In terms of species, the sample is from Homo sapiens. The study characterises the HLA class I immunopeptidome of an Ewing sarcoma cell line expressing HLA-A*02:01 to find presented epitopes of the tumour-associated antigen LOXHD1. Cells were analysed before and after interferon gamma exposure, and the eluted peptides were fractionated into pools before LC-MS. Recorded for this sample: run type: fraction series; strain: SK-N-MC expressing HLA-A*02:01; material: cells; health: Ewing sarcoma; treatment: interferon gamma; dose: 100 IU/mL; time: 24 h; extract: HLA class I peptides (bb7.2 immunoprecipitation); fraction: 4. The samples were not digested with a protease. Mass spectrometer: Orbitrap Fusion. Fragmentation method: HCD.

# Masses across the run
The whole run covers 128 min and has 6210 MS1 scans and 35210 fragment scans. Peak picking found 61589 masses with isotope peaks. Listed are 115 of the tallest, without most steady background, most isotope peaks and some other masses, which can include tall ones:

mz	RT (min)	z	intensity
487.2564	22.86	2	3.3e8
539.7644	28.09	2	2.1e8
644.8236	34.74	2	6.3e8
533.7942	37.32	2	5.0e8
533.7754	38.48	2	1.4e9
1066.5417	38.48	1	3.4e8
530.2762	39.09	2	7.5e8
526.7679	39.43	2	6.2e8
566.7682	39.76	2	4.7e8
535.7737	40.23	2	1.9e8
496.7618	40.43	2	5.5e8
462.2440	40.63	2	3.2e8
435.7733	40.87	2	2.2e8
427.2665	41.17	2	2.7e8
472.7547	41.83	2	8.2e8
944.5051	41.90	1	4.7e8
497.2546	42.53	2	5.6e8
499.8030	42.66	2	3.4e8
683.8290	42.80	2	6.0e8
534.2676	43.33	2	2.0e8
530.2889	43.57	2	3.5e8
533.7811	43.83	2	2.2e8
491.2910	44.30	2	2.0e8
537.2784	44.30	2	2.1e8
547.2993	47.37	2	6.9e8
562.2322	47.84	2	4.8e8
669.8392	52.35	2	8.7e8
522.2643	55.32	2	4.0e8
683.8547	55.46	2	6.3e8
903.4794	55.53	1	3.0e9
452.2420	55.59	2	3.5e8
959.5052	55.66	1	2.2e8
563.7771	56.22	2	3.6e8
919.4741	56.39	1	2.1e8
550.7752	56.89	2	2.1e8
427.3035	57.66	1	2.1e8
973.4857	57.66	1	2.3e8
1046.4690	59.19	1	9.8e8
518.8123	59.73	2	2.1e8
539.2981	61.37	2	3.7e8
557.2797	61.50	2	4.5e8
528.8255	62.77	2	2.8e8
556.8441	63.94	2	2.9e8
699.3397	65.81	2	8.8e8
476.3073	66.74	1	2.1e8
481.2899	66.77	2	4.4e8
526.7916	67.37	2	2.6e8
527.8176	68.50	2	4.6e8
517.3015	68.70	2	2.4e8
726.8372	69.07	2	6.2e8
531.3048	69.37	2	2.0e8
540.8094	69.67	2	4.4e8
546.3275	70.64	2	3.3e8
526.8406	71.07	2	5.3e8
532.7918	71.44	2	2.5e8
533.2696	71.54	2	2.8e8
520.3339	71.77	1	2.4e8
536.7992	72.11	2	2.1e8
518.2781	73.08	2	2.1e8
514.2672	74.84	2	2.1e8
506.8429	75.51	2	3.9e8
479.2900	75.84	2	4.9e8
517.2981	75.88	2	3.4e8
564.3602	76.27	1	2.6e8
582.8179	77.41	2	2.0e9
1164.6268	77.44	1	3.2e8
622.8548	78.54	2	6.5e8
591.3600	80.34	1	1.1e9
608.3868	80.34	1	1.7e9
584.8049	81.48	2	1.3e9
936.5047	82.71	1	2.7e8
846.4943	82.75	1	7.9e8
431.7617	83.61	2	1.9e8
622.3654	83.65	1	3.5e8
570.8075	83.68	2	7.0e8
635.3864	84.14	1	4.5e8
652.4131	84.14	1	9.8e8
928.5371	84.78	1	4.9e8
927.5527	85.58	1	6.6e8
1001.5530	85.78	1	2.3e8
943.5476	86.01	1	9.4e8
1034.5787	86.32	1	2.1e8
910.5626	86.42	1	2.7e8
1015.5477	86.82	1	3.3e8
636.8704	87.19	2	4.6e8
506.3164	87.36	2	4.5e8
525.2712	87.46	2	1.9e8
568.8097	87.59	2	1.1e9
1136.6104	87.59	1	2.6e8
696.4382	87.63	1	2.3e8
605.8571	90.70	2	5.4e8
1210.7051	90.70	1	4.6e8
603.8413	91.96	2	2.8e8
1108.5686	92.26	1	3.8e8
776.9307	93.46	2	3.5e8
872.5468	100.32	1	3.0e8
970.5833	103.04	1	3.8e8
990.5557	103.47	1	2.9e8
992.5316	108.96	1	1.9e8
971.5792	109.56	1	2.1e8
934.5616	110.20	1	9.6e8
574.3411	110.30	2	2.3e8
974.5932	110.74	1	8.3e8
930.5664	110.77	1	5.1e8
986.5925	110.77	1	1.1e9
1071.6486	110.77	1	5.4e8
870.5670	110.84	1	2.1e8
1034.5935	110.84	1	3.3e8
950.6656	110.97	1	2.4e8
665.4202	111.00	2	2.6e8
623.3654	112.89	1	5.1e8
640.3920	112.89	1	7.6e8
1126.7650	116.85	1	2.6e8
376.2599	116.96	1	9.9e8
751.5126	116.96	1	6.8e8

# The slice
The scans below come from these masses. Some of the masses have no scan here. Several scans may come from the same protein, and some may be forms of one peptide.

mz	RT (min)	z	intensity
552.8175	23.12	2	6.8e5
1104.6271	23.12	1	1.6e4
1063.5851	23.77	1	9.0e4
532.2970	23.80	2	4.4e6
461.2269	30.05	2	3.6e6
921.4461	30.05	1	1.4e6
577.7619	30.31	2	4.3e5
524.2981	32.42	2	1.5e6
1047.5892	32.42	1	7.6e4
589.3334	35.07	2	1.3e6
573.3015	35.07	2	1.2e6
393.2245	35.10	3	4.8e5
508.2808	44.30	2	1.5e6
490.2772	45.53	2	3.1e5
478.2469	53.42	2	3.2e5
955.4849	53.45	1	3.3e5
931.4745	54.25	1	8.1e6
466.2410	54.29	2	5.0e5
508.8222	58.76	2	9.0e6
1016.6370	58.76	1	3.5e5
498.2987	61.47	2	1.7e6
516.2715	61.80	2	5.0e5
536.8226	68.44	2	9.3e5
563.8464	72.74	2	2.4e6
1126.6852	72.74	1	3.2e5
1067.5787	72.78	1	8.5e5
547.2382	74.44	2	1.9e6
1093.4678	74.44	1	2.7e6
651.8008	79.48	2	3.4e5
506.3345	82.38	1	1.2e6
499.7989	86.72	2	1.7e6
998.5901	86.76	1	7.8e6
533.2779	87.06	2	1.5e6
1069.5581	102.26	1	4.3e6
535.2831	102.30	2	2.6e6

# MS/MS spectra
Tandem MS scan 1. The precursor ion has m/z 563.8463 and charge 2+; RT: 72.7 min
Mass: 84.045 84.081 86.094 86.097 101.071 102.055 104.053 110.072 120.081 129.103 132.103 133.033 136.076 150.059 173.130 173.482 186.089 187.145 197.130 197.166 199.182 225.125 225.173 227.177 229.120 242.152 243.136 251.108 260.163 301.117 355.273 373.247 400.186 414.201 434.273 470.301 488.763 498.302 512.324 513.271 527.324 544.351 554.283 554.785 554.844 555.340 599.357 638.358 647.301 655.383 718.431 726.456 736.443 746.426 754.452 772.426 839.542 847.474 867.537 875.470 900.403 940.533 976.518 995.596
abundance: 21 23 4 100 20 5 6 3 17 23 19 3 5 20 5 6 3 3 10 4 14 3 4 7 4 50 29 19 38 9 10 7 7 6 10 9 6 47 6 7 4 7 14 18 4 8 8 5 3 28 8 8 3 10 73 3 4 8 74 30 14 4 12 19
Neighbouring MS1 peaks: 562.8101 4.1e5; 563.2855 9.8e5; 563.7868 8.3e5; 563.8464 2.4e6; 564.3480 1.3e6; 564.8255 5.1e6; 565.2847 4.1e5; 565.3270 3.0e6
Suggested sequence: KLIDGQVIQL [very high, 99%]
Protein: Zinc finger protein 143 (ZNF143, P52747)
Peak identities: 132.103 y1+; 260.163 y2+; 373.247 y3+; 772.426 y7+; 355.273 b3+; 470.301 b4+; 527.324 b5+; 655.383 b6+; 754.452 b7+; 867.537 b8+; 434.273 b8++; 995.596 b9+; 498.302 b9++; 242.152 y2-H2O+; 243.136 y2-NH3+; 638.358 b6-NH3+; 736.443 b7-H2O+; 726.456 a7+; 839.542 a8+; 554.844 p-H2O++; 555.340 p-NH3++; 186.089 int GQ; 199.182 int LI-CO; 227.177 int LI; 229.120 int ID; 301.117 int DGQ; 400.186 int DGQV; 414.201 int IDGQ; 84.045 imm. Q-NH3; 84.081 imm. K-NH3; 86.097 imm. L/I; 101.071 imm. Q

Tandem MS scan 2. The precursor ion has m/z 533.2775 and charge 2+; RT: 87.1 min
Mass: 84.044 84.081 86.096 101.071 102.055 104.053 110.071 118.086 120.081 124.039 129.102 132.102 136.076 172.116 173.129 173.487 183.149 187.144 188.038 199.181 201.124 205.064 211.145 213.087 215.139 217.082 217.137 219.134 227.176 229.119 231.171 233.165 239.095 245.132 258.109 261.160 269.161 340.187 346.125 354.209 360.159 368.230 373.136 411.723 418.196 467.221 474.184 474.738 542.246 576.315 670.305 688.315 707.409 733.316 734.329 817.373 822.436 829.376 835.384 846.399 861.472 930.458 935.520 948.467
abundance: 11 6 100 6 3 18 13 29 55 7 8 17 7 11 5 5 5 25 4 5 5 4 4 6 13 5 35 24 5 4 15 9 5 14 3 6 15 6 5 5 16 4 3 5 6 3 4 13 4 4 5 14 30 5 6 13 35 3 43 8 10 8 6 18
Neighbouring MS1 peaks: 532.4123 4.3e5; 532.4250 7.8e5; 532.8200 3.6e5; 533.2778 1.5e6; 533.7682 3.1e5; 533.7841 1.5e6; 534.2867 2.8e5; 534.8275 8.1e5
Suggested sequence: TLTDEQFLV [very high, 99%]
Protein: Vacuolar protein sorting-associated protein 51 homolog (VPS51, Q9UID3)
Peak identities: 118.086 y1+; 231.171 y2+; 215.139 b2+; 688.315 b6+; 835.384 b7+; 948.467 b8+; 542.246 b5-H2O+; 670.305 b6-H2O+; 817.373 b7-H2O+; 930.458 b8-H2O+; 187.144 a2+; 217.082 int TD; 233.165 int FL-CO; 258.109 int EQ; 261.160 int FL; 346.125 int TDE; 373.136 int DEQ; 474.184 int TDEQ; 84.044 imm. E-H2O; 86.096 imm. L/I; 101.071 imm. Q; 102.055 imm. E; 120.081 imm. F
Likely also present: MLDPLEVHL (2+, m/z 533.79): 132.102 y1+; 245.132 b2+; 269.161 y2+; 360.159 b3+; 368.230 y3+; 707.409 y6+; 822.436 y7+; 935.520 y8+

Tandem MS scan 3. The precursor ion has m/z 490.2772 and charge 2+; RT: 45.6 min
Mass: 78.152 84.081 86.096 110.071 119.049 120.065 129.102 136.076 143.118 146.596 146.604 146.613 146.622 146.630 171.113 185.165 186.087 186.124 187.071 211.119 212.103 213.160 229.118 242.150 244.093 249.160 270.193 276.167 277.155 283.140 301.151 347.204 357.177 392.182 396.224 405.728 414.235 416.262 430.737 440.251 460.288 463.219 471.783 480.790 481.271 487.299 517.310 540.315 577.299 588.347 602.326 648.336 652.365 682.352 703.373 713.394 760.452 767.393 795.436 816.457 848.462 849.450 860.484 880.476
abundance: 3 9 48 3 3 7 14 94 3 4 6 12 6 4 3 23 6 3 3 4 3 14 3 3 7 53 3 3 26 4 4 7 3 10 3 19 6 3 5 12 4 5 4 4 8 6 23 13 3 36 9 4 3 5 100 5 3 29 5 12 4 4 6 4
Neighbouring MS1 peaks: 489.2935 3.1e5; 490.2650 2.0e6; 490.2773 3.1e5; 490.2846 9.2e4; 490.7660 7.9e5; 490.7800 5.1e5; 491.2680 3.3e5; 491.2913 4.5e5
Suggested sequence: VLDGKIYAT [high, 90%]
Protein: Kelch-like protein 29 (KLHL29, Q96CT2)
Peak identities: 120.065 y1+; 652.365 y6+; 767.393 y7+; 880.476 y8+; 213.160 b2+; 860.484 b8+; 185.165 a2+; 481.271 p-H2O++; 301.151 int DGK; 414.235 int LDGK; 84.081 imm. K-NH3; 86.096 imm. L/I; 136.076 imm. Y
Likely also present: YLDAGLART (2+, m/z 490.26): 276.167 y2+; 277.155 b2+; 347.204 y3+; 392.182 b3+; 460.288 y4+; 463.219 b4+; 517.310 y5+; 588.347 y6+; 703.373 y7+; 816.457 y8+

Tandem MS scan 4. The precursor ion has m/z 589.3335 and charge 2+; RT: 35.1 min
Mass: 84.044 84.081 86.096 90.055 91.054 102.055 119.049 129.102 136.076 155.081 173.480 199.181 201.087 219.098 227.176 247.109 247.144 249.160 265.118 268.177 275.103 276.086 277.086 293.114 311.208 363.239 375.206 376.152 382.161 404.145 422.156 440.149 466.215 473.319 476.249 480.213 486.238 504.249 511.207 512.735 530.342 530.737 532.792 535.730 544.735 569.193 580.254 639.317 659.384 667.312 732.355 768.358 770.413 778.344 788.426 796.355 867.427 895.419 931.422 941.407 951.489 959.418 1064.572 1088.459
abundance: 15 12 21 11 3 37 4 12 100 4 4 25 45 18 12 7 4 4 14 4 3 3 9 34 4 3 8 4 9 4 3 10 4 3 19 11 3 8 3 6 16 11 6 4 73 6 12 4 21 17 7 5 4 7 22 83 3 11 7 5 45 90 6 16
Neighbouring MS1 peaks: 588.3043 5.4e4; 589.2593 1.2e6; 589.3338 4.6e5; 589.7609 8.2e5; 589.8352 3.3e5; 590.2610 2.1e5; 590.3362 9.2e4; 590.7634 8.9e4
Suggested sequence: LLYEEGVRKA [very high, 99%]
Protein: Vacuolar protein sorting-associated protein 51 homolog (VPS51, Q9UID3)
Peak identities: 90.055 y1+; 473.319 y4+; 530.342 y5+; 659.384 y6+; 788.426 y7+; 951.489 y8+; 476.249 y8++; 1064.572 y9+; 532.792 y9++; 227.176 b2+; 770.413 y7-H2O+; 199.181 a2+; 404.145 int YEE-H2O; 422.156 int YEE; 84.044 imm. E-H2O; 84.081 imm. K-NH3; 86.096 imm. L/I; 102.055 imm. E; 136.076 imm. Y
Likely also present: KVM(ox)EYEYEA (2+, m/z 589.26): 219.098 y2+; 375.206 b3+; 382.161 y3+; 504.249 b4+; 511.207 y4+; 667.312 b5+; 796.355 b6+; 959.418 b7+; 1088.459 b8+

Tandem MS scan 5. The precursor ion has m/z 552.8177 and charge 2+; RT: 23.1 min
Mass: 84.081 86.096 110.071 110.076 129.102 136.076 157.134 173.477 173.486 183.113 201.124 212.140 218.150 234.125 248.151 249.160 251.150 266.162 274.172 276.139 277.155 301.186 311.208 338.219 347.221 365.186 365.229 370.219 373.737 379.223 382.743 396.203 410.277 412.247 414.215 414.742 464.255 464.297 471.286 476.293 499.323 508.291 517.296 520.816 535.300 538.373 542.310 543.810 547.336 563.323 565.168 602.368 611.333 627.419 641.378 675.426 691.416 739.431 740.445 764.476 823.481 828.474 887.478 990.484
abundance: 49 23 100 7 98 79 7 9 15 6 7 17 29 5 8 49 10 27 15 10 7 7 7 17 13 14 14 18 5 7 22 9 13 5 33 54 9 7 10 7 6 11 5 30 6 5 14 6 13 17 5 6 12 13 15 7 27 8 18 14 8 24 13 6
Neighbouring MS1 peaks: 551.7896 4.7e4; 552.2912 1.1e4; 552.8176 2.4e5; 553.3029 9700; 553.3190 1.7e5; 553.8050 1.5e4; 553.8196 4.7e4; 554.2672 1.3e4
Suggested sequence: YLHKVVM(ox)KA [very high, 99%]
Protein: Bromodomain-containing protein 2 (BRD2, P25440)
Peak identities: 218.150 y2+; 365.186 y3+; 464.255 y4+; 563.323 y5+; 691.416 y6+; 828.474 y7+; 414.742 y7++; 471.286 y8++; 277.155 b2+; 414.215 b3+; 542.310 b4+; 641.378 b5+; 740.445 b6+; 887.478 b7+; 508.291 b8++; 201.124 y2-NH3+; 301.186 y3-CH4SO+; 499.323 y5-CH4SO+; 627.419 y6-CH4SO+; 764.476 y7-CH4SO+; 382.743 y7-CH4SO++; 396.203 b3-H2O+; 823.481 b7-CH4SO+; 249.160 a2+; 520.816 p-CH4SO++; 543.810 p-H2O++; 251.150 int LH; 266.162 int HK; 276.139 int M(ox)K; 365.229 int HKV; 464.297 int HKVV; 84.081 imm. K-NH3; 86.096 imm. L/I; 110.071 imm. H; 136.076 imm. Y

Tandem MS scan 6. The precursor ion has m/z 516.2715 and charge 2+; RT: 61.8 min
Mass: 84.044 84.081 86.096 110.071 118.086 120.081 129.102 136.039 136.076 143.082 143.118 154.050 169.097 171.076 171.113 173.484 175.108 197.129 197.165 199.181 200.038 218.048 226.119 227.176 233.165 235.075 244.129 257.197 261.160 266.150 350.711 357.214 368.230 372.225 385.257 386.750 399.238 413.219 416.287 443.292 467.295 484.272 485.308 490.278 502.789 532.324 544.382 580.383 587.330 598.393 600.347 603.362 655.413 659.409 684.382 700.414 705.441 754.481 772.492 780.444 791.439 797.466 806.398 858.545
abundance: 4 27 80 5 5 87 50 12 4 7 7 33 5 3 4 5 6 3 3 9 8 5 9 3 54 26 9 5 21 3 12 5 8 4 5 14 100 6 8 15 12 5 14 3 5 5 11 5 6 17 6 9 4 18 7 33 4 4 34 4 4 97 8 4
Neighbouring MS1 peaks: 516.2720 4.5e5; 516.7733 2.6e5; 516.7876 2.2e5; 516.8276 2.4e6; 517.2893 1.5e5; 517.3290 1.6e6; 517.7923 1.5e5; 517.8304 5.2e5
Suggested sequence: SM(ox)PPAFPRL [very high, 99%]
Protein: SLC2A4 regulator (SLC2A4RG, Q9NR83)
Peak identities: 385.257 y3+; 532.324 y4+; 603.362 y5+; 700.414 y6+; 350.711 y6++; 797.466 y7+; 399.238 y7++; 235.075 b2+; 368.230 y3-NH3+; 780.444 y7-NH3+; 171.076 b2-CH4SO+; 484.272 p-CH4SO++; 169.097 int PA; 266.150 int PPA; 413.219 int PPAF; 86.096 imm. L/I; 120.081 imm. F
Likely also present: FLLDKKIGV (2+, m/z 516.83): 118.086 y1+; 175.108 y2+; 261.160 b2+; 416.287 y4+; 544.382 y5+; 659.409 y6+; 772.492 y7+; 858.545 b7+

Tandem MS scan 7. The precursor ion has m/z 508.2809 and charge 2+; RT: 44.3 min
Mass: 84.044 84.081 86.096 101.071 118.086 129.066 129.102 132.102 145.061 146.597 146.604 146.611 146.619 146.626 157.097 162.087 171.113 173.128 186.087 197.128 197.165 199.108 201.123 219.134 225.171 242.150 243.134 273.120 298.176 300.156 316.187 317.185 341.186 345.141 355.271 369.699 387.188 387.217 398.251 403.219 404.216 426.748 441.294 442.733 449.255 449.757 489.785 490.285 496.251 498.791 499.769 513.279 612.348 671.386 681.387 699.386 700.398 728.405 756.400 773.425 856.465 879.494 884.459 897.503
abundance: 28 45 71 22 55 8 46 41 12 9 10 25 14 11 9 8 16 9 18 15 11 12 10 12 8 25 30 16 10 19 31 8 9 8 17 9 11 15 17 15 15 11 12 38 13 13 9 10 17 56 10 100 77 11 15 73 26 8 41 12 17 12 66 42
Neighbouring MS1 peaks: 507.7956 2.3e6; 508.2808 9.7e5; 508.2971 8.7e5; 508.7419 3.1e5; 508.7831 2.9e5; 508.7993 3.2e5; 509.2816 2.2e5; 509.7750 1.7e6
Suggested sequence: RLQDVSGQL [very high, 99%]
Protein: Bromodomain-containing protein 2 (BRD2, P25440) (or a close relative)
Peak identities: 132.102 y1+; 317.185 y3+; 404.216 y4+; 398.251 b3+; 513.279 b4+; 612.348 b5+; 699.386 b6+; 756.400 b7+; 884.459 b8+; 442.733 b8++; 242.150 y2-H2O+; 243.134 y2-NH3+; 300.156 y3-NH3+; 387.188 y4-NH3+; 496.251 b4-NH3+; 341.186 b6-H2O++; 369.699 b7-H2O++; 671.386 a6+; 728.405 a7+; 856.465 a8+; 499.769 p-NH3++; 145.061 int SG; 186.087 int GQ; 273.120 int SGQ; 84.044 imm. Q-NH3; 86.096 imm. L/I; 101.071 imm. Q
Likely also present: KLIQESPTV (2+, m/z 507.80): 118.086 y1+; 219.134 y2+; 316.187 y3+; 355.271 b3+; 403.219 y4+; 897.503 b8+

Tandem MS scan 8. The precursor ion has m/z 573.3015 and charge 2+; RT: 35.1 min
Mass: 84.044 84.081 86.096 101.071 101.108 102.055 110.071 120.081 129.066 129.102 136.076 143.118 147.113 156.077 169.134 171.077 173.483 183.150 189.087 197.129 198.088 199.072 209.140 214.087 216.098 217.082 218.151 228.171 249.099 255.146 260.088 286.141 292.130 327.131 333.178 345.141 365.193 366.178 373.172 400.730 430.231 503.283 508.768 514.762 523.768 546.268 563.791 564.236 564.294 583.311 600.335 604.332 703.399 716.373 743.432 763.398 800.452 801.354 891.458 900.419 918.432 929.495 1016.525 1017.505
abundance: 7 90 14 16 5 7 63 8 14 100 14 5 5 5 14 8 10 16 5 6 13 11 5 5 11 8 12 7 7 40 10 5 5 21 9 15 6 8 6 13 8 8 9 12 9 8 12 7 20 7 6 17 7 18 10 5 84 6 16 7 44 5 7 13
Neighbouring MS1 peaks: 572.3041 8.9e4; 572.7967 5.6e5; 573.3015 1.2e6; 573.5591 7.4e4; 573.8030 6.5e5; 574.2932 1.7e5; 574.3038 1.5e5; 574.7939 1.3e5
Suggested sequence: KVSDGIYQHV [very high, 99%]
Protein: Transcription elongation factor SPT6 (SUPT6H, Q7KZ85)
Peak identities: 255.146 y2+; 546.268 y4+; 716.373 y6+; 918.432 y8+; 1017.505 y9+; 228.171 b2+; 430.231 b4+; 600.335 b6+; 763.398 b7+; 891.458 b8+; 514.762 b9++; 365.193 y3-H2O+; 366.178 y3-NH3+; 900.419 y8-H2O+; 583.311 b6-NH3+; 101.108 a1+; 564.294 p-H2O++; 260.088 int SDG; 286.141 int DGI; 373.172 int SDGI; 84.044 imm. Q-NH3; 84.081 imm. K-NH3; 86.096 imm. L/I; 101.071 imm. Q; 110.071 imm. H; 136.076 imm. Y

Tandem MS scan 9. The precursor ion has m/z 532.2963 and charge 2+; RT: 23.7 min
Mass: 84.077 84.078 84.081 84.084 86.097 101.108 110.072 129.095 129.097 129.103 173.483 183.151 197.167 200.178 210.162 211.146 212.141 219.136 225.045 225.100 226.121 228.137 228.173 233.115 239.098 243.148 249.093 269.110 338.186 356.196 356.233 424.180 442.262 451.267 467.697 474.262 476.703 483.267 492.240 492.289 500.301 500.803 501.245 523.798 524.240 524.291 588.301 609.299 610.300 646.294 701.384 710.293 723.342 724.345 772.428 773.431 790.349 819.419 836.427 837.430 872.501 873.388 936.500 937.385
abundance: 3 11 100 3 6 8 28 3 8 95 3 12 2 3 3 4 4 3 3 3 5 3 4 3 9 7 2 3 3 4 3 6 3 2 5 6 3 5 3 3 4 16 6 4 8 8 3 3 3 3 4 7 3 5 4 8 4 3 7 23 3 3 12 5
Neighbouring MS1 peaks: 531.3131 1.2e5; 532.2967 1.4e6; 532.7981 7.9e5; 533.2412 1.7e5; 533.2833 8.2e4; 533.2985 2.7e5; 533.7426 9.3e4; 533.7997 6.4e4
Suggested sequence: KVLNKTM(ox)DV [high, 90%]
Protein: Proteasome subunit alpha type-4 (PSMA4, P25789)
Peak identities: 233.115 y2+; 609.299 y5+; 723.342 y6+; 836.427 y7+; 228.173 b2+; 772.428 y7-CH4SO+; 210.162 b2-H2O+; 211.146 b2-NH3+; 101.108 a1+; 200.178 a2+; 500.301 p-CH4SO++; 84.081 imm. K-NH3; 86.097 imm. L/I
Likely also present: KM(ox)SSEMHSL (2+, m/z 533.24): 219.136 y2+; 356.196 y3+; 710.293 b6+; 790.349 y7+; 937.385 y8+

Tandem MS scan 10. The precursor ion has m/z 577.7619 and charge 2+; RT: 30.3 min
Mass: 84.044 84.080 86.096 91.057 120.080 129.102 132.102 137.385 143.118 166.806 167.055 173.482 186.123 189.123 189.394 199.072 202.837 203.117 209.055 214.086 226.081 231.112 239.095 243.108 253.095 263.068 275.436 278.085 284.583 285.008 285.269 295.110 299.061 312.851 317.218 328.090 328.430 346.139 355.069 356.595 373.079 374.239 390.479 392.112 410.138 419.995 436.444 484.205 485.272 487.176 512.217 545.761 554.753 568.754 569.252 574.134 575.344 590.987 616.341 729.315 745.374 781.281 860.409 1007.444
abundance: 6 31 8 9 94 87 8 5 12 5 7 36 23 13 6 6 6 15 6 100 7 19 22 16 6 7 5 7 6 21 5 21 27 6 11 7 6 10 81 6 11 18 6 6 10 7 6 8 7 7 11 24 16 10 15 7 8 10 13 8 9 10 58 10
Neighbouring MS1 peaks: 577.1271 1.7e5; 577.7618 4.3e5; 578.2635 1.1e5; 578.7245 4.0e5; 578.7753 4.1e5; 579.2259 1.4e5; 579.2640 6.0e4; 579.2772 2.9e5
Suggested sequence: FM(ox)DENQGKGI [very high, 99%]
Protein: Transcription elongation factor SPT6 (SUPT6H, Q7KZ85)
Peak identities: 132.102 y1+; 189.123 y2+; 317.218 y3+; 374.239 y4+; 616.341 y6+; 860.409 y8+; 1007.444 y9+; 295.110 b2+; 410.138 b3+; 781.281 b6+; 512.217 b9++; 485.272 y5-NH3+; 231.112 b2-CH4SO+; 346.139 b3-CH4SO+; 545.761 p-CH4SO++; 568.754 p-H2O++; 569.252 p-NH3++; 392.112 int M(ox)DE; 487.176 int DENQ; 84.044 imm. E-H2O; 84.080 imm. K-NH3; 86.096 imm. L/I; 120.080 imm. F

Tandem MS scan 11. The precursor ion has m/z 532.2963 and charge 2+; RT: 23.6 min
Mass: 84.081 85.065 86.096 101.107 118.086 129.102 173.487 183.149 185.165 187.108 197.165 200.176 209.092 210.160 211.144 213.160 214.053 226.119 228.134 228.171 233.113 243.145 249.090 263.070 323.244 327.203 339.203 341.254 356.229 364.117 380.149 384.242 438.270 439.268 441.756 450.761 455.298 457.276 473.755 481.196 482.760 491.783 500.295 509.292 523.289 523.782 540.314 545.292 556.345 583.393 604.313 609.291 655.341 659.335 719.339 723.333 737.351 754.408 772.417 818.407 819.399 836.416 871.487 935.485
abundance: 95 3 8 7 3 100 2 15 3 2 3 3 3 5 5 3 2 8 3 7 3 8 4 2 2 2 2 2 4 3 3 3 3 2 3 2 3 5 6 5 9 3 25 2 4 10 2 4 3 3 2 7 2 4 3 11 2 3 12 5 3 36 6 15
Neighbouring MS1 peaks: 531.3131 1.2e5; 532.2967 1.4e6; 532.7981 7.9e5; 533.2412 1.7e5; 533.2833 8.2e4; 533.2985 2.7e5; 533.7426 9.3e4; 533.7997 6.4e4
Same precursor as scan 9 and at about the same time. The peaks in common include that scan's b2+, y2+, y5+, y6+ and y7+.
Suggested sequence: KVLNKTM(ox)DV [very high, 99%]
Protein: Proteasome subunit alpha type-4 (PSMA4, P25789)
Peak identities: 118.086 y1+; 233.113 y2+; 380.149 y3+; 481.196 y4+; 609.291 y5+; 723.333 y6+; 836.416 y7+; 935.485 y8+; 228.171 b2+; 341.254 b3+; 455.298 b4+; 583.393 b5+; 473.755 b8++; 545.292 y5-CH4SO+; 659.335 y6-CH4SO+; 772.417 y7-CH4SO+; 818.407 y7-H2O+; 819.399 y7-NH3+; 871.487 y8-CH4SO+; 210.160 b2-H2O+; 211.144 b2-NH3+; 323.244 b3-H2O+; 438.270 b4-NH3+; 101.107 a1+; 200.176 a2+; 500.295 p-CH4SO++; 523.289 p-H2O++; 523.782 p-NH3++; 327.203 int VLN; 356.229 int LNK; 364.117 int TM(ox)D; 457.276 int LNKT; 84.081 imm. K-NH3; 86.096 imm. L/I

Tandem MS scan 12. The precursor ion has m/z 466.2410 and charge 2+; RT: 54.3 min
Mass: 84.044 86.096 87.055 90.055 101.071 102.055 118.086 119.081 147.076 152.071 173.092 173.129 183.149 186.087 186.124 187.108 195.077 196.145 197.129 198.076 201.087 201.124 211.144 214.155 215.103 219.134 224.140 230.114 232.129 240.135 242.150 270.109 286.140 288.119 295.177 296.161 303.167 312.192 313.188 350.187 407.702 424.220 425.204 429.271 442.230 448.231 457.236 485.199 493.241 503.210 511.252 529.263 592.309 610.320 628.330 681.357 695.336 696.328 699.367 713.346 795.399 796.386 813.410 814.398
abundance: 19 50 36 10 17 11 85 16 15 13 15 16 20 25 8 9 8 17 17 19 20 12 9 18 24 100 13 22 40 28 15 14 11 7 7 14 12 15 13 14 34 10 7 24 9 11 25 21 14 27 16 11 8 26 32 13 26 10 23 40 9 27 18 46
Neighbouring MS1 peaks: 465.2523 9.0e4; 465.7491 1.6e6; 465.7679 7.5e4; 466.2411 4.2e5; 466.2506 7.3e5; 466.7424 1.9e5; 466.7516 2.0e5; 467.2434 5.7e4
Suggested sequence: TQDGTPITV [very high, 99%]
Protein: Zinc finger protein 143 (ZNF143, P52747)
Peak identities: 118.086 y1+; 219.134 y2+; 429.271 y4+; 230.114 b2+; 503.210 b5+; 713.346 b7+; 814.398 b8+; 201.124 y2-H2O+; 485.199 b5-H2O+; 695.336 b7-H2O+; 796.386 b8-H2O+; 457.236 p-H2O++; 183.149 int PI-CO; 211.144 int PI; 312.192 int TPI; 84.044 imm. Q-NH3; 86.096 imm. L/I; 101.071 imm. Q
Likely also present: QLAESVANV (2+, m/z 465.75): 232.129 y2+; 242.150 b2+; 303.167 y3+; 313.188 b3+; 442.230 b4+; 529.263 b5+; 628.330 b6+; 699.367 b7+; 813.410 b8+

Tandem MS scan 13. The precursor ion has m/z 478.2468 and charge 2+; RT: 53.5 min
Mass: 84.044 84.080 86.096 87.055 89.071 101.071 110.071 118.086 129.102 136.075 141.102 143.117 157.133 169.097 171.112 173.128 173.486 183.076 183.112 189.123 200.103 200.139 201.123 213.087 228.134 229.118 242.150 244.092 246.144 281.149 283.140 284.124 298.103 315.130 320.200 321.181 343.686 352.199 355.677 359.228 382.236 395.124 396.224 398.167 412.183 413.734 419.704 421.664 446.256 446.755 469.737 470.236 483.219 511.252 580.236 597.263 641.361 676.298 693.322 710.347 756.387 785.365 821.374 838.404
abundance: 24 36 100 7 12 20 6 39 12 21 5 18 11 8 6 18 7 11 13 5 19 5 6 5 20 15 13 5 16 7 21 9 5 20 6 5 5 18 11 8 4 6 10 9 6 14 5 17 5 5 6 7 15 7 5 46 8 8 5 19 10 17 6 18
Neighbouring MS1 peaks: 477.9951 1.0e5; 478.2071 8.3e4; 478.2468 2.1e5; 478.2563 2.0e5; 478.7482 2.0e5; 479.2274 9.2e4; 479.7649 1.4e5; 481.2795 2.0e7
Suggested sequence: AQDPANLQV [very high, 99%]
Protein: Adhesion G-protein coupled receptor G2 (ADGRG2, Q8IZP9)
Peak identities: 118.086 y1+; 246.144 y2+; 359.228 y3+; 641.361 y6+; 756.387 y7+; 200.103 b2+; 315.130 b3+; 412.183 b4+; 483.219 b5+; 597.263 b6+; 710.347 b7+; 838.404 b8+; 228.134 y2-H2O+; 229.118 y2-NH3+; 183.076 b2-NH3+; 298.103 b3-NH3+; 580.236 b6-NH3+; 693.322 b7-NH3+; 821.374 b8-NH3+; 469.737 p-NH3++; 141.102 int PA-CO; 169.097 int PA; 213.087 int DP; 242.150 int LQ; 244.092 int QD; 283.140 int PAN; 284.124 int DPA; 396.224 int PANL; 398.167 int DPAN; 84.044 imm. Q-NH3; 86.096 imm. L/I; 87.055 imm. N; 101.071 imm. Q; 470.236 p-NH3++ 13C

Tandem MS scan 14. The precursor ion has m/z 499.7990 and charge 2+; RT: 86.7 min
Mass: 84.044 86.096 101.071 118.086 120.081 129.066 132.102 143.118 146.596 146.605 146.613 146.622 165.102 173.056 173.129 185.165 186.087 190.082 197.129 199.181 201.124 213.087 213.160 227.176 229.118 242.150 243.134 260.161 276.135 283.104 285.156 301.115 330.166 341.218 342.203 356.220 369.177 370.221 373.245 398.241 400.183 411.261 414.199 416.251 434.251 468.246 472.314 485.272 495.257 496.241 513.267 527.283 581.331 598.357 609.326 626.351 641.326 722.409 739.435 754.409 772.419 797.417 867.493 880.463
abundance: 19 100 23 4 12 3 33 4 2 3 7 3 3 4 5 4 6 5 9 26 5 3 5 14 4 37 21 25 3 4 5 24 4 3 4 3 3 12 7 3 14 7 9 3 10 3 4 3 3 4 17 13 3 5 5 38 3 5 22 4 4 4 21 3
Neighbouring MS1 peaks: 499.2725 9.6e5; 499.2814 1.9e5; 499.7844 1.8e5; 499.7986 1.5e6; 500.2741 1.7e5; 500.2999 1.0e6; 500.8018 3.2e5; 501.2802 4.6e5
Relative to scan 1, this peptide measures about 128.09 Da lighter. The peaks in common include scan 1's y1+, y2+, y3+ and y7+. Moved by the same mass: that scan's b3+ to 227.176 (b2+ here), b4+ to 342.203 (b3+ here), b6+ to 527.283 (b5+ here), b7+ to 626.351 (b6+ here), b8+ to 739.435 (b7+ here).
Suggested sequence: LIDGQVIQL [high, 95%]
Protein: Zinc finger protein 143 (ZNF143, P52747)
Peak identities: 132.102 y1+; 260.161 y2+; 373.245 y3+; 472.314 y4+; 772.419 y7+; 227.176 b2+; 342.203 b3+; 527.283 b5+; 626.351 b6+; 739.435 b7+; 867.493 b8+; 242.150 y2-H2O+; 243.134 y2-NH3+; 356.220 y3-NH3+; 754.409 y7-H2O+; 609.326 b6-NH3+; 722.409 b7-NH3+; 199.181 a2+; 598.357 a6+; 173.056 int DG; 185.165 int VI-CO; 186.087 int GQ; 201.124 int ID-CO; 213.160 int VI; 229.118 int ID; 285.156 int GQV; 301.115 int DGQ; 341.218 int QVI; 398.241 int GQVI; 400.183 int DGQV; 414.199 int IDGQ; 84.044 imm. Q-NH3; 86.096 imm. L/I; 101.071 imm. Q

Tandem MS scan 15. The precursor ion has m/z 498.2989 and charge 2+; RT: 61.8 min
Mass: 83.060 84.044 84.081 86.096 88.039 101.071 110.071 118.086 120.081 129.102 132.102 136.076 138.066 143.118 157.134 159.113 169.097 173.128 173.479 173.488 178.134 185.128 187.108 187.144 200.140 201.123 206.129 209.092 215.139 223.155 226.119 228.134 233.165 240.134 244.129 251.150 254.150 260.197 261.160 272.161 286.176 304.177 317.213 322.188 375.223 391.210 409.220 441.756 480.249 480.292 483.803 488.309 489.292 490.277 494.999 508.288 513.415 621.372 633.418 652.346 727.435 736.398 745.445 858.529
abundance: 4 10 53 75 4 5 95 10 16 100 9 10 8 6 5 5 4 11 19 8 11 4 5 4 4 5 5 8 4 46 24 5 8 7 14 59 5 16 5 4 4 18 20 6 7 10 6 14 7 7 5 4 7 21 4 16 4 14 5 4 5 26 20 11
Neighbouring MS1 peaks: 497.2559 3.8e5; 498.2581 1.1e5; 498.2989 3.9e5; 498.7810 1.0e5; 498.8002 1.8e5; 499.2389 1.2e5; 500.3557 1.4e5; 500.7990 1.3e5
Suggested sequence: HLASVLDKL [very high, 99%]
Protein: Multicilin (MCIDAS, D6RGH6)
Peak identities: 132.102 y1+; 260.197 y2+; 375.223 y3+; 488.309 y4+; 745.445 y7+; 858.529 y8+; 251.150 b2+; 322.188 b3+; 409.220 b4+; 508.288 b5+; 621.372 b6+; 736.398 b7+; 727.435 y7-H2O+; 304.177 b3-H2O+; 391.210 b4-H2O+; 490.277 b5-H2O+; 223.155 a2+; 480.292 a5+; 489.292 p-H2O++; 157.134 int LA-CO; 159.113 int SV-CO; 169.097 int SV-H2O; 185.128 int LA; 187.108 int SV; 244.129 int DK; 254.150 int LAS-H2O; 272.161 int LAS; 84.081 imm. K-NH3; 86.096 imm. L/I; 88.039 imm. D; 110.071 imm. H

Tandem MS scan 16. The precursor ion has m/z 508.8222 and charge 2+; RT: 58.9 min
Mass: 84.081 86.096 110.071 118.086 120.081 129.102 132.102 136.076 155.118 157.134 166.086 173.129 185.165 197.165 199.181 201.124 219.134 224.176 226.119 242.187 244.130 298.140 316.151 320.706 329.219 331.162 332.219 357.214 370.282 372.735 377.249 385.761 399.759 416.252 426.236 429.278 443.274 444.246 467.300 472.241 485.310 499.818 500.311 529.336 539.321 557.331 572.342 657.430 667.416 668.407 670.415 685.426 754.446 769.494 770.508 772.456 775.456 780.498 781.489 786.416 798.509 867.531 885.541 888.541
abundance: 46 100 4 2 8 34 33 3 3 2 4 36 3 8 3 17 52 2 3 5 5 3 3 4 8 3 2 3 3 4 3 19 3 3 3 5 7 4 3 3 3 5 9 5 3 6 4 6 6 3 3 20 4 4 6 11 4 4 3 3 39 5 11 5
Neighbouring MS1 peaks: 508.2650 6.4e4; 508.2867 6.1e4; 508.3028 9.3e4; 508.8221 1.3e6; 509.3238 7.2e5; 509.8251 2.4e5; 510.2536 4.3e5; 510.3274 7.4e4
Suggested sequence: KLKDSILSI [very high, 99%]
Protein: C-Jun-amino-terminal kinase-interacting protein 4 (SPAG9, O60271)
Peak identities: 132.102 y1+; 219.134 y2+; 332.219 y3+; 775.456 y7+; 888.541 y8+; 242.187 b2+; 370.282 b3+; 485.310 b4+; 572.342 b5+; 685.426 b6+; 798.509 b7+; 399.759 b7++; 885.541 b8+; 443.274 b8++; 201.124 y2-H2O+; 224.176 b2-H2O+; 467.300 b4-H2O+; 667.416 b6-H2O+; 780.498 b7-H2O+; 781.489 b7-NH3+; 867.531 b8-H2O+; 657.430 a6+; 499.818 p-H2O++; 500.311 p-NH3++; 244.130 int KD; 298.140 int DSI-H2O; 316.151 int DSI; 331.162 int KDS; 357.214 int LKD; 444.246 int LKDS; 84.081 imm. K-NH3; 86.096 imm. L/I

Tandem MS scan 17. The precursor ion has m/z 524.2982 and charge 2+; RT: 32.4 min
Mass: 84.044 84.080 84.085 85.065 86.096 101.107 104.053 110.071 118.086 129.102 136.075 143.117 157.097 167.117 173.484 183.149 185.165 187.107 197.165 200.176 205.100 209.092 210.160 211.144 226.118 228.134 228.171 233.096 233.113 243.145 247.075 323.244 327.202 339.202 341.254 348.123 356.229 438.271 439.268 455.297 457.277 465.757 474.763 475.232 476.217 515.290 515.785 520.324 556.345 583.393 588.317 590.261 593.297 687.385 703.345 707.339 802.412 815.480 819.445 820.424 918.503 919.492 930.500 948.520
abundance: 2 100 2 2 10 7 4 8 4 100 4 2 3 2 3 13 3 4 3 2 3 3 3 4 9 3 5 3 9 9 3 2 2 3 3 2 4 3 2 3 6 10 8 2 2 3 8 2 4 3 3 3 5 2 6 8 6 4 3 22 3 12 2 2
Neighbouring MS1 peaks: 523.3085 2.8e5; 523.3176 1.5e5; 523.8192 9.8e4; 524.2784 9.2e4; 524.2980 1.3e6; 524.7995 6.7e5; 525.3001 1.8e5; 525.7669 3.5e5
Against scan 9, this peptide measures about 16.00 Da lighter. The peaks in common include scan 9's b2+ and y2+. Shifted by that mass: that scan's y5+ to 593.297, y6+ to 707.339, y7+ to 820.424.
Suggested sequence: KVLNKTMDV [very high, 99%]
Protein: Proteasome subunit alpha type-4 (PSMA4, P25789)
Peak identities: 118.086 y1+; 233.113 y2+; 593.297 y5+; 707.339 y6+; 820.424 y7+; 919.492 y8+; 228.171 b2+; 341.254 b3+; 455.297 b4+; 583.393 b5+; 815.480 b7+; 930.500 b8+; 465.757 b8++; 802.412 y7-H2O+; 210.160 b2-H2O+; 211.144 b2-NH3+; 323.244 b3-H2O+; 438.271 b4-NH3+; 101.107 a1+; 200.176 a2+; 515.290 p-H2O++; 515.785 p-NH3++; 327.202 int VLN; 348.123 int TMD; 356.229 int LNK; 457.277 int LNKT; 475.232 int NKTM; 476.217 int KTMD; 84.080 imm. K-NH3; 86.096 imm. L/I; 104.053 imm. M

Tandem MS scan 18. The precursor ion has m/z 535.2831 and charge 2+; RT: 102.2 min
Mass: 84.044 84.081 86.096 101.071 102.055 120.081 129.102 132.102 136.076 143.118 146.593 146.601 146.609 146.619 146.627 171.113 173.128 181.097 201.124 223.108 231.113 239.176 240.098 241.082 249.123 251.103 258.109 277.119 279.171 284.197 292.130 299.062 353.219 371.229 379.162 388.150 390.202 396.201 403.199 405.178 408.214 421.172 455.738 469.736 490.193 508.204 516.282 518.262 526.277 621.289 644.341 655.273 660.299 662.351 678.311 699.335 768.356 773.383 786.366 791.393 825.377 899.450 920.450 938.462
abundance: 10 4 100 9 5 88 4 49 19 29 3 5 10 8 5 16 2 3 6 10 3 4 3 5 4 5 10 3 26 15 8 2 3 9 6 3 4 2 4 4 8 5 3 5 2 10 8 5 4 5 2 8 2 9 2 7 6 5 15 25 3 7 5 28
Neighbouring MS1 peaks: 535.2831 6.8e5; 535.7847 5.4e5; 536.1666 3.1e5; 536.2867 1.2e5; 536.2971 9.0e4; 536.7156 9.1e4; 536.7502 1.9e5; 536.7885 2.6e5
Suggested sequence: GLISYQEFL [very high, 99%]
Protein: Electrogenic aspartate/glutamate antiporter SLC25A12, mitochondrial (SLC25A12, O75746)
Peak identities: 132.102 y1+; 279.171 y2+; 408.214 y3+; 699.335 y5+; 786.366 y6+; 899.450 y7+; 171.113 b2+; 284.197 b3+; 371.229 b4+; 662.351 b6+; 791.393 b7+; 938.462 b8+; 390.202 y3-H2O+; 518.262 y4-H2O+; 768.356 y6-H2O+; 353.219 b4-H2O+; 516.282 b5-H2O+; 644.341 b6-H2O+; 773.383 b7-H2O+; 920.450 b8-H2O+; 143.118 a2+; 526.277 p-H2O++; 173.128 int IS-CO; 201.124 int IS; 223.108 int SY-CO; 240.098 int QE-H2O; 249.123 int EF-CO; 251.103 int SY; 258.109 int QE; 277.119 int EF; 292.130 int YQ; 379.162 int SYQ; 405.178 int QEF; 421.172 int YQE; 508.204 int SYQE; 84.044 imm. E-H2O; 86.096 imm. L/I; 101.071 imm. Q; 102.055 imm. E; 120.081 imm. F; 136.076 imm. Y

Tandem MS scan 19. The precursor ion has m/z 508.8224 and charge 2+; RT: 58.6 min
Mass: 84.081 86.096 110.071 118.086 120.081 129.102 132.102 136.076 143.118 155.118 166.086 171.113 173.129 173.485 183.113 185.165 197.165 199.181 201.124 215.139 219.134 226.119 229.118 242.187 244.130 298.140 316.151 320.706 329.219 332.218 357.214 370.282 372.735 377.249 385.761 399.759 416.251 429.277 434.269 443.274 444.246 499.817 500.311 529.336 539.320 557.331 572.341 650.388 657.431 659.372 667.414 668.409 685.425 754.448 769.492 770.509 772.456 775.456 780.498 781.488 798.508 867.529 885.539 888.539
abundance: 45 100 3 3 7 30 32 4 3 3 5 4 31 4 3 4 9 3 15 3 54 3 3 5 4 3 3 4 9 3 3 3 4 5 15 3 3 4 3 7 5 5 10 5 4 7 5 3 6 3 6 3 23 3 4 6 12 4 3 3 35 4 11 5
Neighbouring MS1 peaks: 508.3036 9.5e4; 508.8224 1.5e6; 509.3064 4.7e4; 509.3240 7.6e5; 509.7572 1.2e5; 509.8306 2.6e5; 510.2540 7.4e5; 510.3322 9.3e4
The same precursor as scan 16 and at about the same time. The peaks in common include scan 16's b7++, b8+, b8++, y1+, y2+, y3+, y7+ and y8+.
Suggested sequence: KLKDSILSI [high, 95%]
Protein: C-Jun-amino-terminal kinase-interacting protein 4 (SPAG9, O60271)
Peak identities: 132.102 y1+; 219.134 y2+; 332.218 y3+; 775.456 y7+; 888.539 y8+; 242.187 b2+; 370.282 b3+; 572.341 b5+; 685.425 b6+; 798.508 b7+; 399.759 b7++; 885.539 b8+; 443.274 b8++; 201.124 y2-H2O+; 667.414 b6-H2O+; 780.498 b7-H2O+; 781.488 b7-NH3+; 867.529 b8-H2O+; 434.269 b8-H2O++; 657.431 a6+; 770.509 a7+; 499.817 p-H2O++; 500.311 p-NH3++; 244.130 int KD; 298.140 int DSI-H2O; 316.151 int DSI; 357.214 int LKD; 444.246 int LKDS; 84.081 imm. K-NH3; 86.096 imm. L/I

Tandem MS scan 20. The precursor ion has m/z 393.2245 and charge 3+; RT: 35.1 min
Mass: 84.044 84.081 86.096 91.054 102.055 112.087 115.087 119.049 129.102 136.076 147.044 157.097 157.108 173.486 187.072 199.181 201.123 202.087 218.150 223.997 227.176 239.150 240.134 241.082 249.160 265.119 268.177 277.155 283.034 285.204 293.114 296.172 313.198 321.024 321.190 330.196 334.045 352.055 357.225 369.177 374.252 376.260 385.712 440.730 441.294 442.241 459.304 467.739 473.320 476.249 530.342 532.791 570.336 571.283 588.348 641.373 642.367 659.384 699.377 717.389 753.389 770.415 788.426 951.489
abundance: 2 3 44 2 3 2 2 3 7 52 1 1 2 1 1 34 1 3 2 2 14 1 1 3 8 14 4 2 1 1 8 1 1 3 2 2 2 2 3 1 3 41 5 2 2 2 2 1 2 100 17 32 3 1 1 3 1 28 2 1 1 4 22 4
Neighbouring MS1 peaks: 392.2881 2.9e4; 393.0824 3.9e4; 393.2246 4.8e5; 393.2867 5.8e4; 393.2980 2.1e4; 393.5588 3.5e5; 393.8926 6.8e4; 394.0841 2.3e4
The same neutral mass as scan 4, at another charge and at about the same time. Recurring here: that scan's b2+, y4+, y5+, y6+, y7+, y8+, y8++ and y9++.
Suggested sequence: LLYEEGVRKA [very high, 99%]
Protein: Vacuolar protein sorting-associated protein 51 homolog (VPS51, Q9UID3)
Peak identities: 218.150 y2+; 374.252 y3+; 473.320 y4+; 530.342 y5+; 659.384 y6+; 330.196 y6++; 788.426 y7+; 951.489 y8+; 476.249 y8++; 532.791 y9++; 227.176 b2+; 201.123 y2-NH3+; 357.225 y3-NH3+; 641.373 y6-H2O+; 321.190 y6-H2O++; 770.415 y7-H2O+; 385.712 y7-H2O++; 467.739 y8-NH3++; 199.181 a2+; 129.102 int GV-CO; 157.097 int GV; 187.072 int EG; 249.160 int LY-CO; 265.119 int YE-CO; 277.155 int LY; 285.204 int RK; 293.114 int YE; 313.198 int GVR; 441.294 int GVRK; 442.241 int EGVR; 84.044 imm. E-H2O; 84.081 imm. K-NH3; 86.096 imm. L/I; 102.055 imm. E; 112.087 imm. R-NH3; 136.076 imm. Y

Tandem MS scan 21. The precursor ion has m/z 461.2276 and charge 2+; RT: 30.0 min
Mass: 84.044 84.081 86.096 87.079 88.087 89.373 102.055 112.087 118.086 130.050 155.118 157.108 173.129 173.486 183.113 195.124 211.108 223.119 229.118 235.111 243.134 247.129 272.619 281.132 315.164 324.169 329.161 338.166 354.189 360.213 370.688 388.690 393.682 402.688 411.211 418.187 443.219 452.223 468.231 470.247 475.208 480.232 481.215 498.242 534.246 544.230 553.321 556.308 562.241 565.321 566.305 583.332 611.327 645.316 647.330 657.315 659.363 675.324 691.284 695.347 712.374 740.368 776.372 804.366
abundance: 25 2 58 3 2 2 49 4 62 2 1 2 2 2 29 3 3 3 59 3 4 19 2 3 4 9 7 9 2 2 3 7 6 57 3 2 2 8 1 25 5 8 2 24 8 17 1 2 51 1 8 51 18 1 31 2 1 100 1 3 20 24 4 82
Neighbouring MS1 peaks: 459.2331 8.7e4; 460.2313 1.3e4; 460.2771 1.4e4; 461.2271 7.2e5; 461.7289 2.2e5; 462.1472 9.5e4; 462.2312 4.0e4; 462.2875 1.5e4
Suggested sequence: RM(ox)GGGSIEV [very high, 99%]
Protein: Far upstream element-binding protein 3 (FUBP3, Q96I24)
Peak identities: 118.086 y1+; 247.129 y2+; 360.213 y3+; 418.187 b4+; 475.208 b5+; 562.241 b6+; 675.324 b7+; 338.166 b7++; 804.366 b8+; 402.688 b8++; 229.118 y2-H2O+; 354.189 b4-CH4SO+; 411.211 b5-CH4SO+; 498.242 b6-CH4SO+; 544.230 b6-H2O+; 272.619 b6-H2O++; 611.327 b7-CH4SO+; 657.315 b7-H2O+; 329.161 b7-H2O++; 740.368 b8-CH4SO+; 393.682 b8-H2O++; 534.246 a6+; 647.330 a7+; 776.372 a8+; 452.223 p-H2O++; 243.134 int IE; 315.164 int GGSI; 84.044 imm. E-H2O; 86.096 imm. L/I; 102.055 imm. E; 112.087 imm. R-NH3

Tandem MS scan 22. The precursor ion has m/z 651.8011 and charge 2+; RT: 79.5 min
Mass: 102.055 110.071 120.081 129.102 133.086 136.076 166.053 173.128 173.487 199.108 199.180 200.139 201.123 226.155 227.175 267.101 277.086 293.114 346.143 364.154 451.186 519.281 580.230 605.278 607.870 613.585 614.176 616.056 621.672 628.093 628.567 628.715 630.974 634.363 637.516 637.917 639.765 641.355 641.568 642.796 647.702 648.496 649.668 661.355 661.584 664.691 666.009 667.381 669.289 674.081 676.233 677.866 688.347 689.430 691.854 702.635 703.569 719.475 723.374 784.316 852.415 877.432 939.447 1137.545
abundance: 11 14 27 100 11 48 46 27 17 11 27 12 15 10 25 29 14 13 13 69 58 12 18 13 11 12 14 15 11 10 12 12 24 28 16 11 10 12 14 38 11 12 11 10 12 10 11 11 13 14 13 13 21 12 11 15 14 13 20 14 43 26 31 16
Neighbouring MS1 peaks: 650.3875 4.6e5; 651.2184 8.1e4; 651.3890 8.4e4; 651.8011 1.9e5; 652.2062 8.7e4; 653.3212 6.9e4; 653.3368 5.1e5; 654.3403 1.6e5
Suggested sequence: LLYEGFESPTM(ox) [very high, 99%]
Protein: Bromodomain-containing protein 2 (BRD2, P25440)
Peak identities: 166.053 y1+; 267.101 y2+; 364.154 y3+; 451.186 y4+; 580.230 y5+; 784.316 y7+; 227.175 b2+; 519.281 b4+; 723.374 b6+; 852.415 b7+; 939.447 b8+; 1137.545 b10+; 346.143 y3-H2O+; 199.180 a2+; 642.796 p-H2O++; 199.108 int PT; 293.114 int YE; 102.055 imm. E; 120.081 imm. F; 136.076 imm. Y

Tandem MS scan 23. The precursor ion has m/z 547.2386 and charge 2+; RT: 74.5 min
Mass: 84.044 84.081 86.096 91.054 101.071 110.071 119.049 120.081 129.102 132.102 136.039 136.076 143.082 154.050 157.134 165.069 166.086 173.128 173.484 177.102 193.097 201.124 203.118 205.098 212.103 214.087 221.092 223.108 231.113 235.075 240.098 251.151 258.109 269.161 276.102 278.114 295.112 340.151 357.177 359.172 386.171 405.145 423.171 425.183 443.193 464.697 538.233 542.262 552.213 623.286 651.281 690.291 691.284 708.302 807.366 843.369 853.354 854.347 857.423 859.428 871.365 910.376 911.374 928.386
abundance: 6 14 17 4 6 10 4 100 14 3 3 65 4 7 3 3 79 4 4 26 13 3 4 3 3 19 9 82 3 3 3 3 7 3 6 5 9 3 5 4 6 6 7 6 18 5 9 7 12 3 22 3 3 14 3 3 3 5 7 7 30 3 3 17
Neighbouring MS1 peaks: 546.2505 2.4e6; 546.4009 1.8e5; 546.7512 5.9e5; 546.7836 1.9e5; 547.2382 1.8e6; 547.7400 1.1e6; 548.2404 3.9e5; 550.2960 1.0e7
Suggested sequence: FM(ox)QEVGYGF [very high, 99%]
Protein: CCR4-NOT transcription complex subunit 1 (CNOT1, A5YKK6)
Peak identities: 166.086 y1+; 223.108 y2+; 386.171 y3+; 443.193 y4+; 542.262 y5+; 295.112 b2+; 423.171 b3+; 552.213 b4+; 651.281 b5+; 708.302 b6+; 871.365 b7+; 928.386 b8+; 205.098 y2-H2O+; 425.183 y4-H2O+; 231.113 b2-CH4SO+; 359.172 b3-CH4SO+; 690.291 b6-H2O+; 807.366 b7-CH4SO+; 853.354 b7-H2O+; 854.347 b7-NH3+; 910.376 b8-H2O+; 623.286 a5+; 843.369 a7+; 538.233 p-H2O++; 193.097 int GY-CO; 221.092 int GY; 240.098 int QE-H2O; 258.109 int QE; 276.102 int M(ox)Q; 278.114 int GYG; 357.177 int QEV; 405.145 int M(ox)QE; 84.044 imm. E-H2O; 101.071 imm. Q; 120.081 imm. F; 136.076 imm. Y; 911.374 b8-H2O+ 13C

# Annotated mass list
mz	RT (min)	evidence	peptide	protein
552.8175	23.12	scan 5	YLHKVVM(ox)KA	BRD2
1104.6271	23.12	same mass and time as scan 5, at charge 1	YLHKVVM(ox)KA	BRD2
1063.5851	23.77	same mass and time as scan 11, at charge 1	KVLNKTM(ox)DV	PSMA4
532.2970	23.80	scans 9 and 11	KVLNKTM(ox)DV	PSMA4
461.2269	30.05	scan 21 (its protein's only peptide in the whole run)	RM(ox)GGGSIEV	FUBP3 (rests on one peptide)
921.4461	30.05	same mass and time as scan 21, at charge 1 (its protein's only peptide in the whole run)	RM(ox)GGGSIEV	FUBP3 (rests on one peptide)
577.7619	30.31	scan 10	FM(ox)DENQGKGI	SUPT6H
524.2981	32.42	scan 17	KVLNKTMDV	PSMA4
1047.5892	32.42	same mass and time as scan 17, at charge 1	KVLNKTMDV	PSMA4
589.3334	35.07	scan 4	LLYEEGVRKA	VPS51
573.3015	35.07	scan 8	KVSDGIYQHV	SUPT6H
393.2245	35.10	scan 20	LLYEEGVRKA	VPS51
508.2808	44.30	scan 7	RLQDVSGQL	BRD2 (or a close relative)
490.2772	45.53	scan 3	VLDGKIYAT	KLHL29
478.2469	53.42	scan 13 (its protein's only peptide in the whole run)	AQDPANLQV	ADGRG2 (rests on one peptide)
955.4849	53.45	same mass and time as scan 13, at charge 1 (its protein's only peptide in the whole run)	AQDPANLQV	ADGRG2 (rests on one peptide)
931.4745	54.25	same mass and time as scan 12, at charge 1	TQDGTPITV	ZNF143
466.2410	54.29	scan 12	TQDGTPITV	ZNF143
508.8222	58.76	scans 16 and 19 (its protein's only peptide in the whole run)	KLKDSILSI	SPAG9 (rests on one peptide)
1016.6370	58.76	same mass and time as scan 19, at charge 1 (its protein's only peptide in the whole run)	KLKDSILSI	SPAG9 (rests on one peptide)
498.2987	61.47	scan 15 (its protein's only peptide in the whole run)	HLASVLDKL	MCIDAS (rests on one peptide)
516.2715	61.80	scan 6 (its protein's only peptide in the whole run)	SM(ox)PPAFPRL	SLC2A4RG (rests on one peptide)
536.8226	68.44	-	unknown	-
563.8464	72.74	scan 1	KLIDGQVIQL	ZNF143
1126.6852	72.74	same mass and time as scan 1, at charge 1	KLIDGQVIQL	ZNF143
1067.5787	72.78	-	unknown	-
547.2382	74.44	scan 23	FM(ox)QEVGYGF	CNOT1
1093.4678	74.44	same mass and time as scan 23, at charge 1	FM(ox)QEVGYGF	CNOT1
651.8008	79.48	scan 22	LLYEGFESPTM(ox)	BRD2
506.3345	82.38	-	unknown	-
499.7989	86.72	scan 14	LIDGQVIQL	ZNF143
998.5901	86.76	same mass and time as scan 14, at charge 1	LIDGQVIQL	ZNF143
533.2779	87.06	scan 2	TLTDEQFLV	VPS51
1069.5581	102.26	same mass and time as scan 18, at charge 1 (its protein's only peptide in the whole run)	GLISYQEFL	SLC25A12 (rests on one peptide)
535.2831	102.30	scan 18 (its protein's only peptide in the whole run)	GLISYQEFL	SLC25A12 (rests on one peptide)

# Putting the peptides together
- Scans 1, 12 and 14: 3 peptides of Zinc finger protein 143 (ZNF143, P52747). These scans cover residues 71-80 and 527-535 of its 638 residues.
- Scans 2, 4 and 20: 2 peptides of Vacuolar protein sorting-associated protein 51 homolog (VPS51, Q9UID3). These scans cover residues 544-552 and 629-638 of its 782 residues.
- Scans 5, 7 and 22: 3 peptides of Bromodomain-containing protein 2 (BRD2, P25440). These scans cover residues 38-48, 81-89 and 739-747 of its 801 residues. 1 of the peptides could also come from a close relative.
- Scans 8 and 10: 2 peptides of Transcription elongation factor SPT6 (SUPT6H, Q7KZ85). These scans cover residues 770-779 and 1372-1381 of its 1726 residues.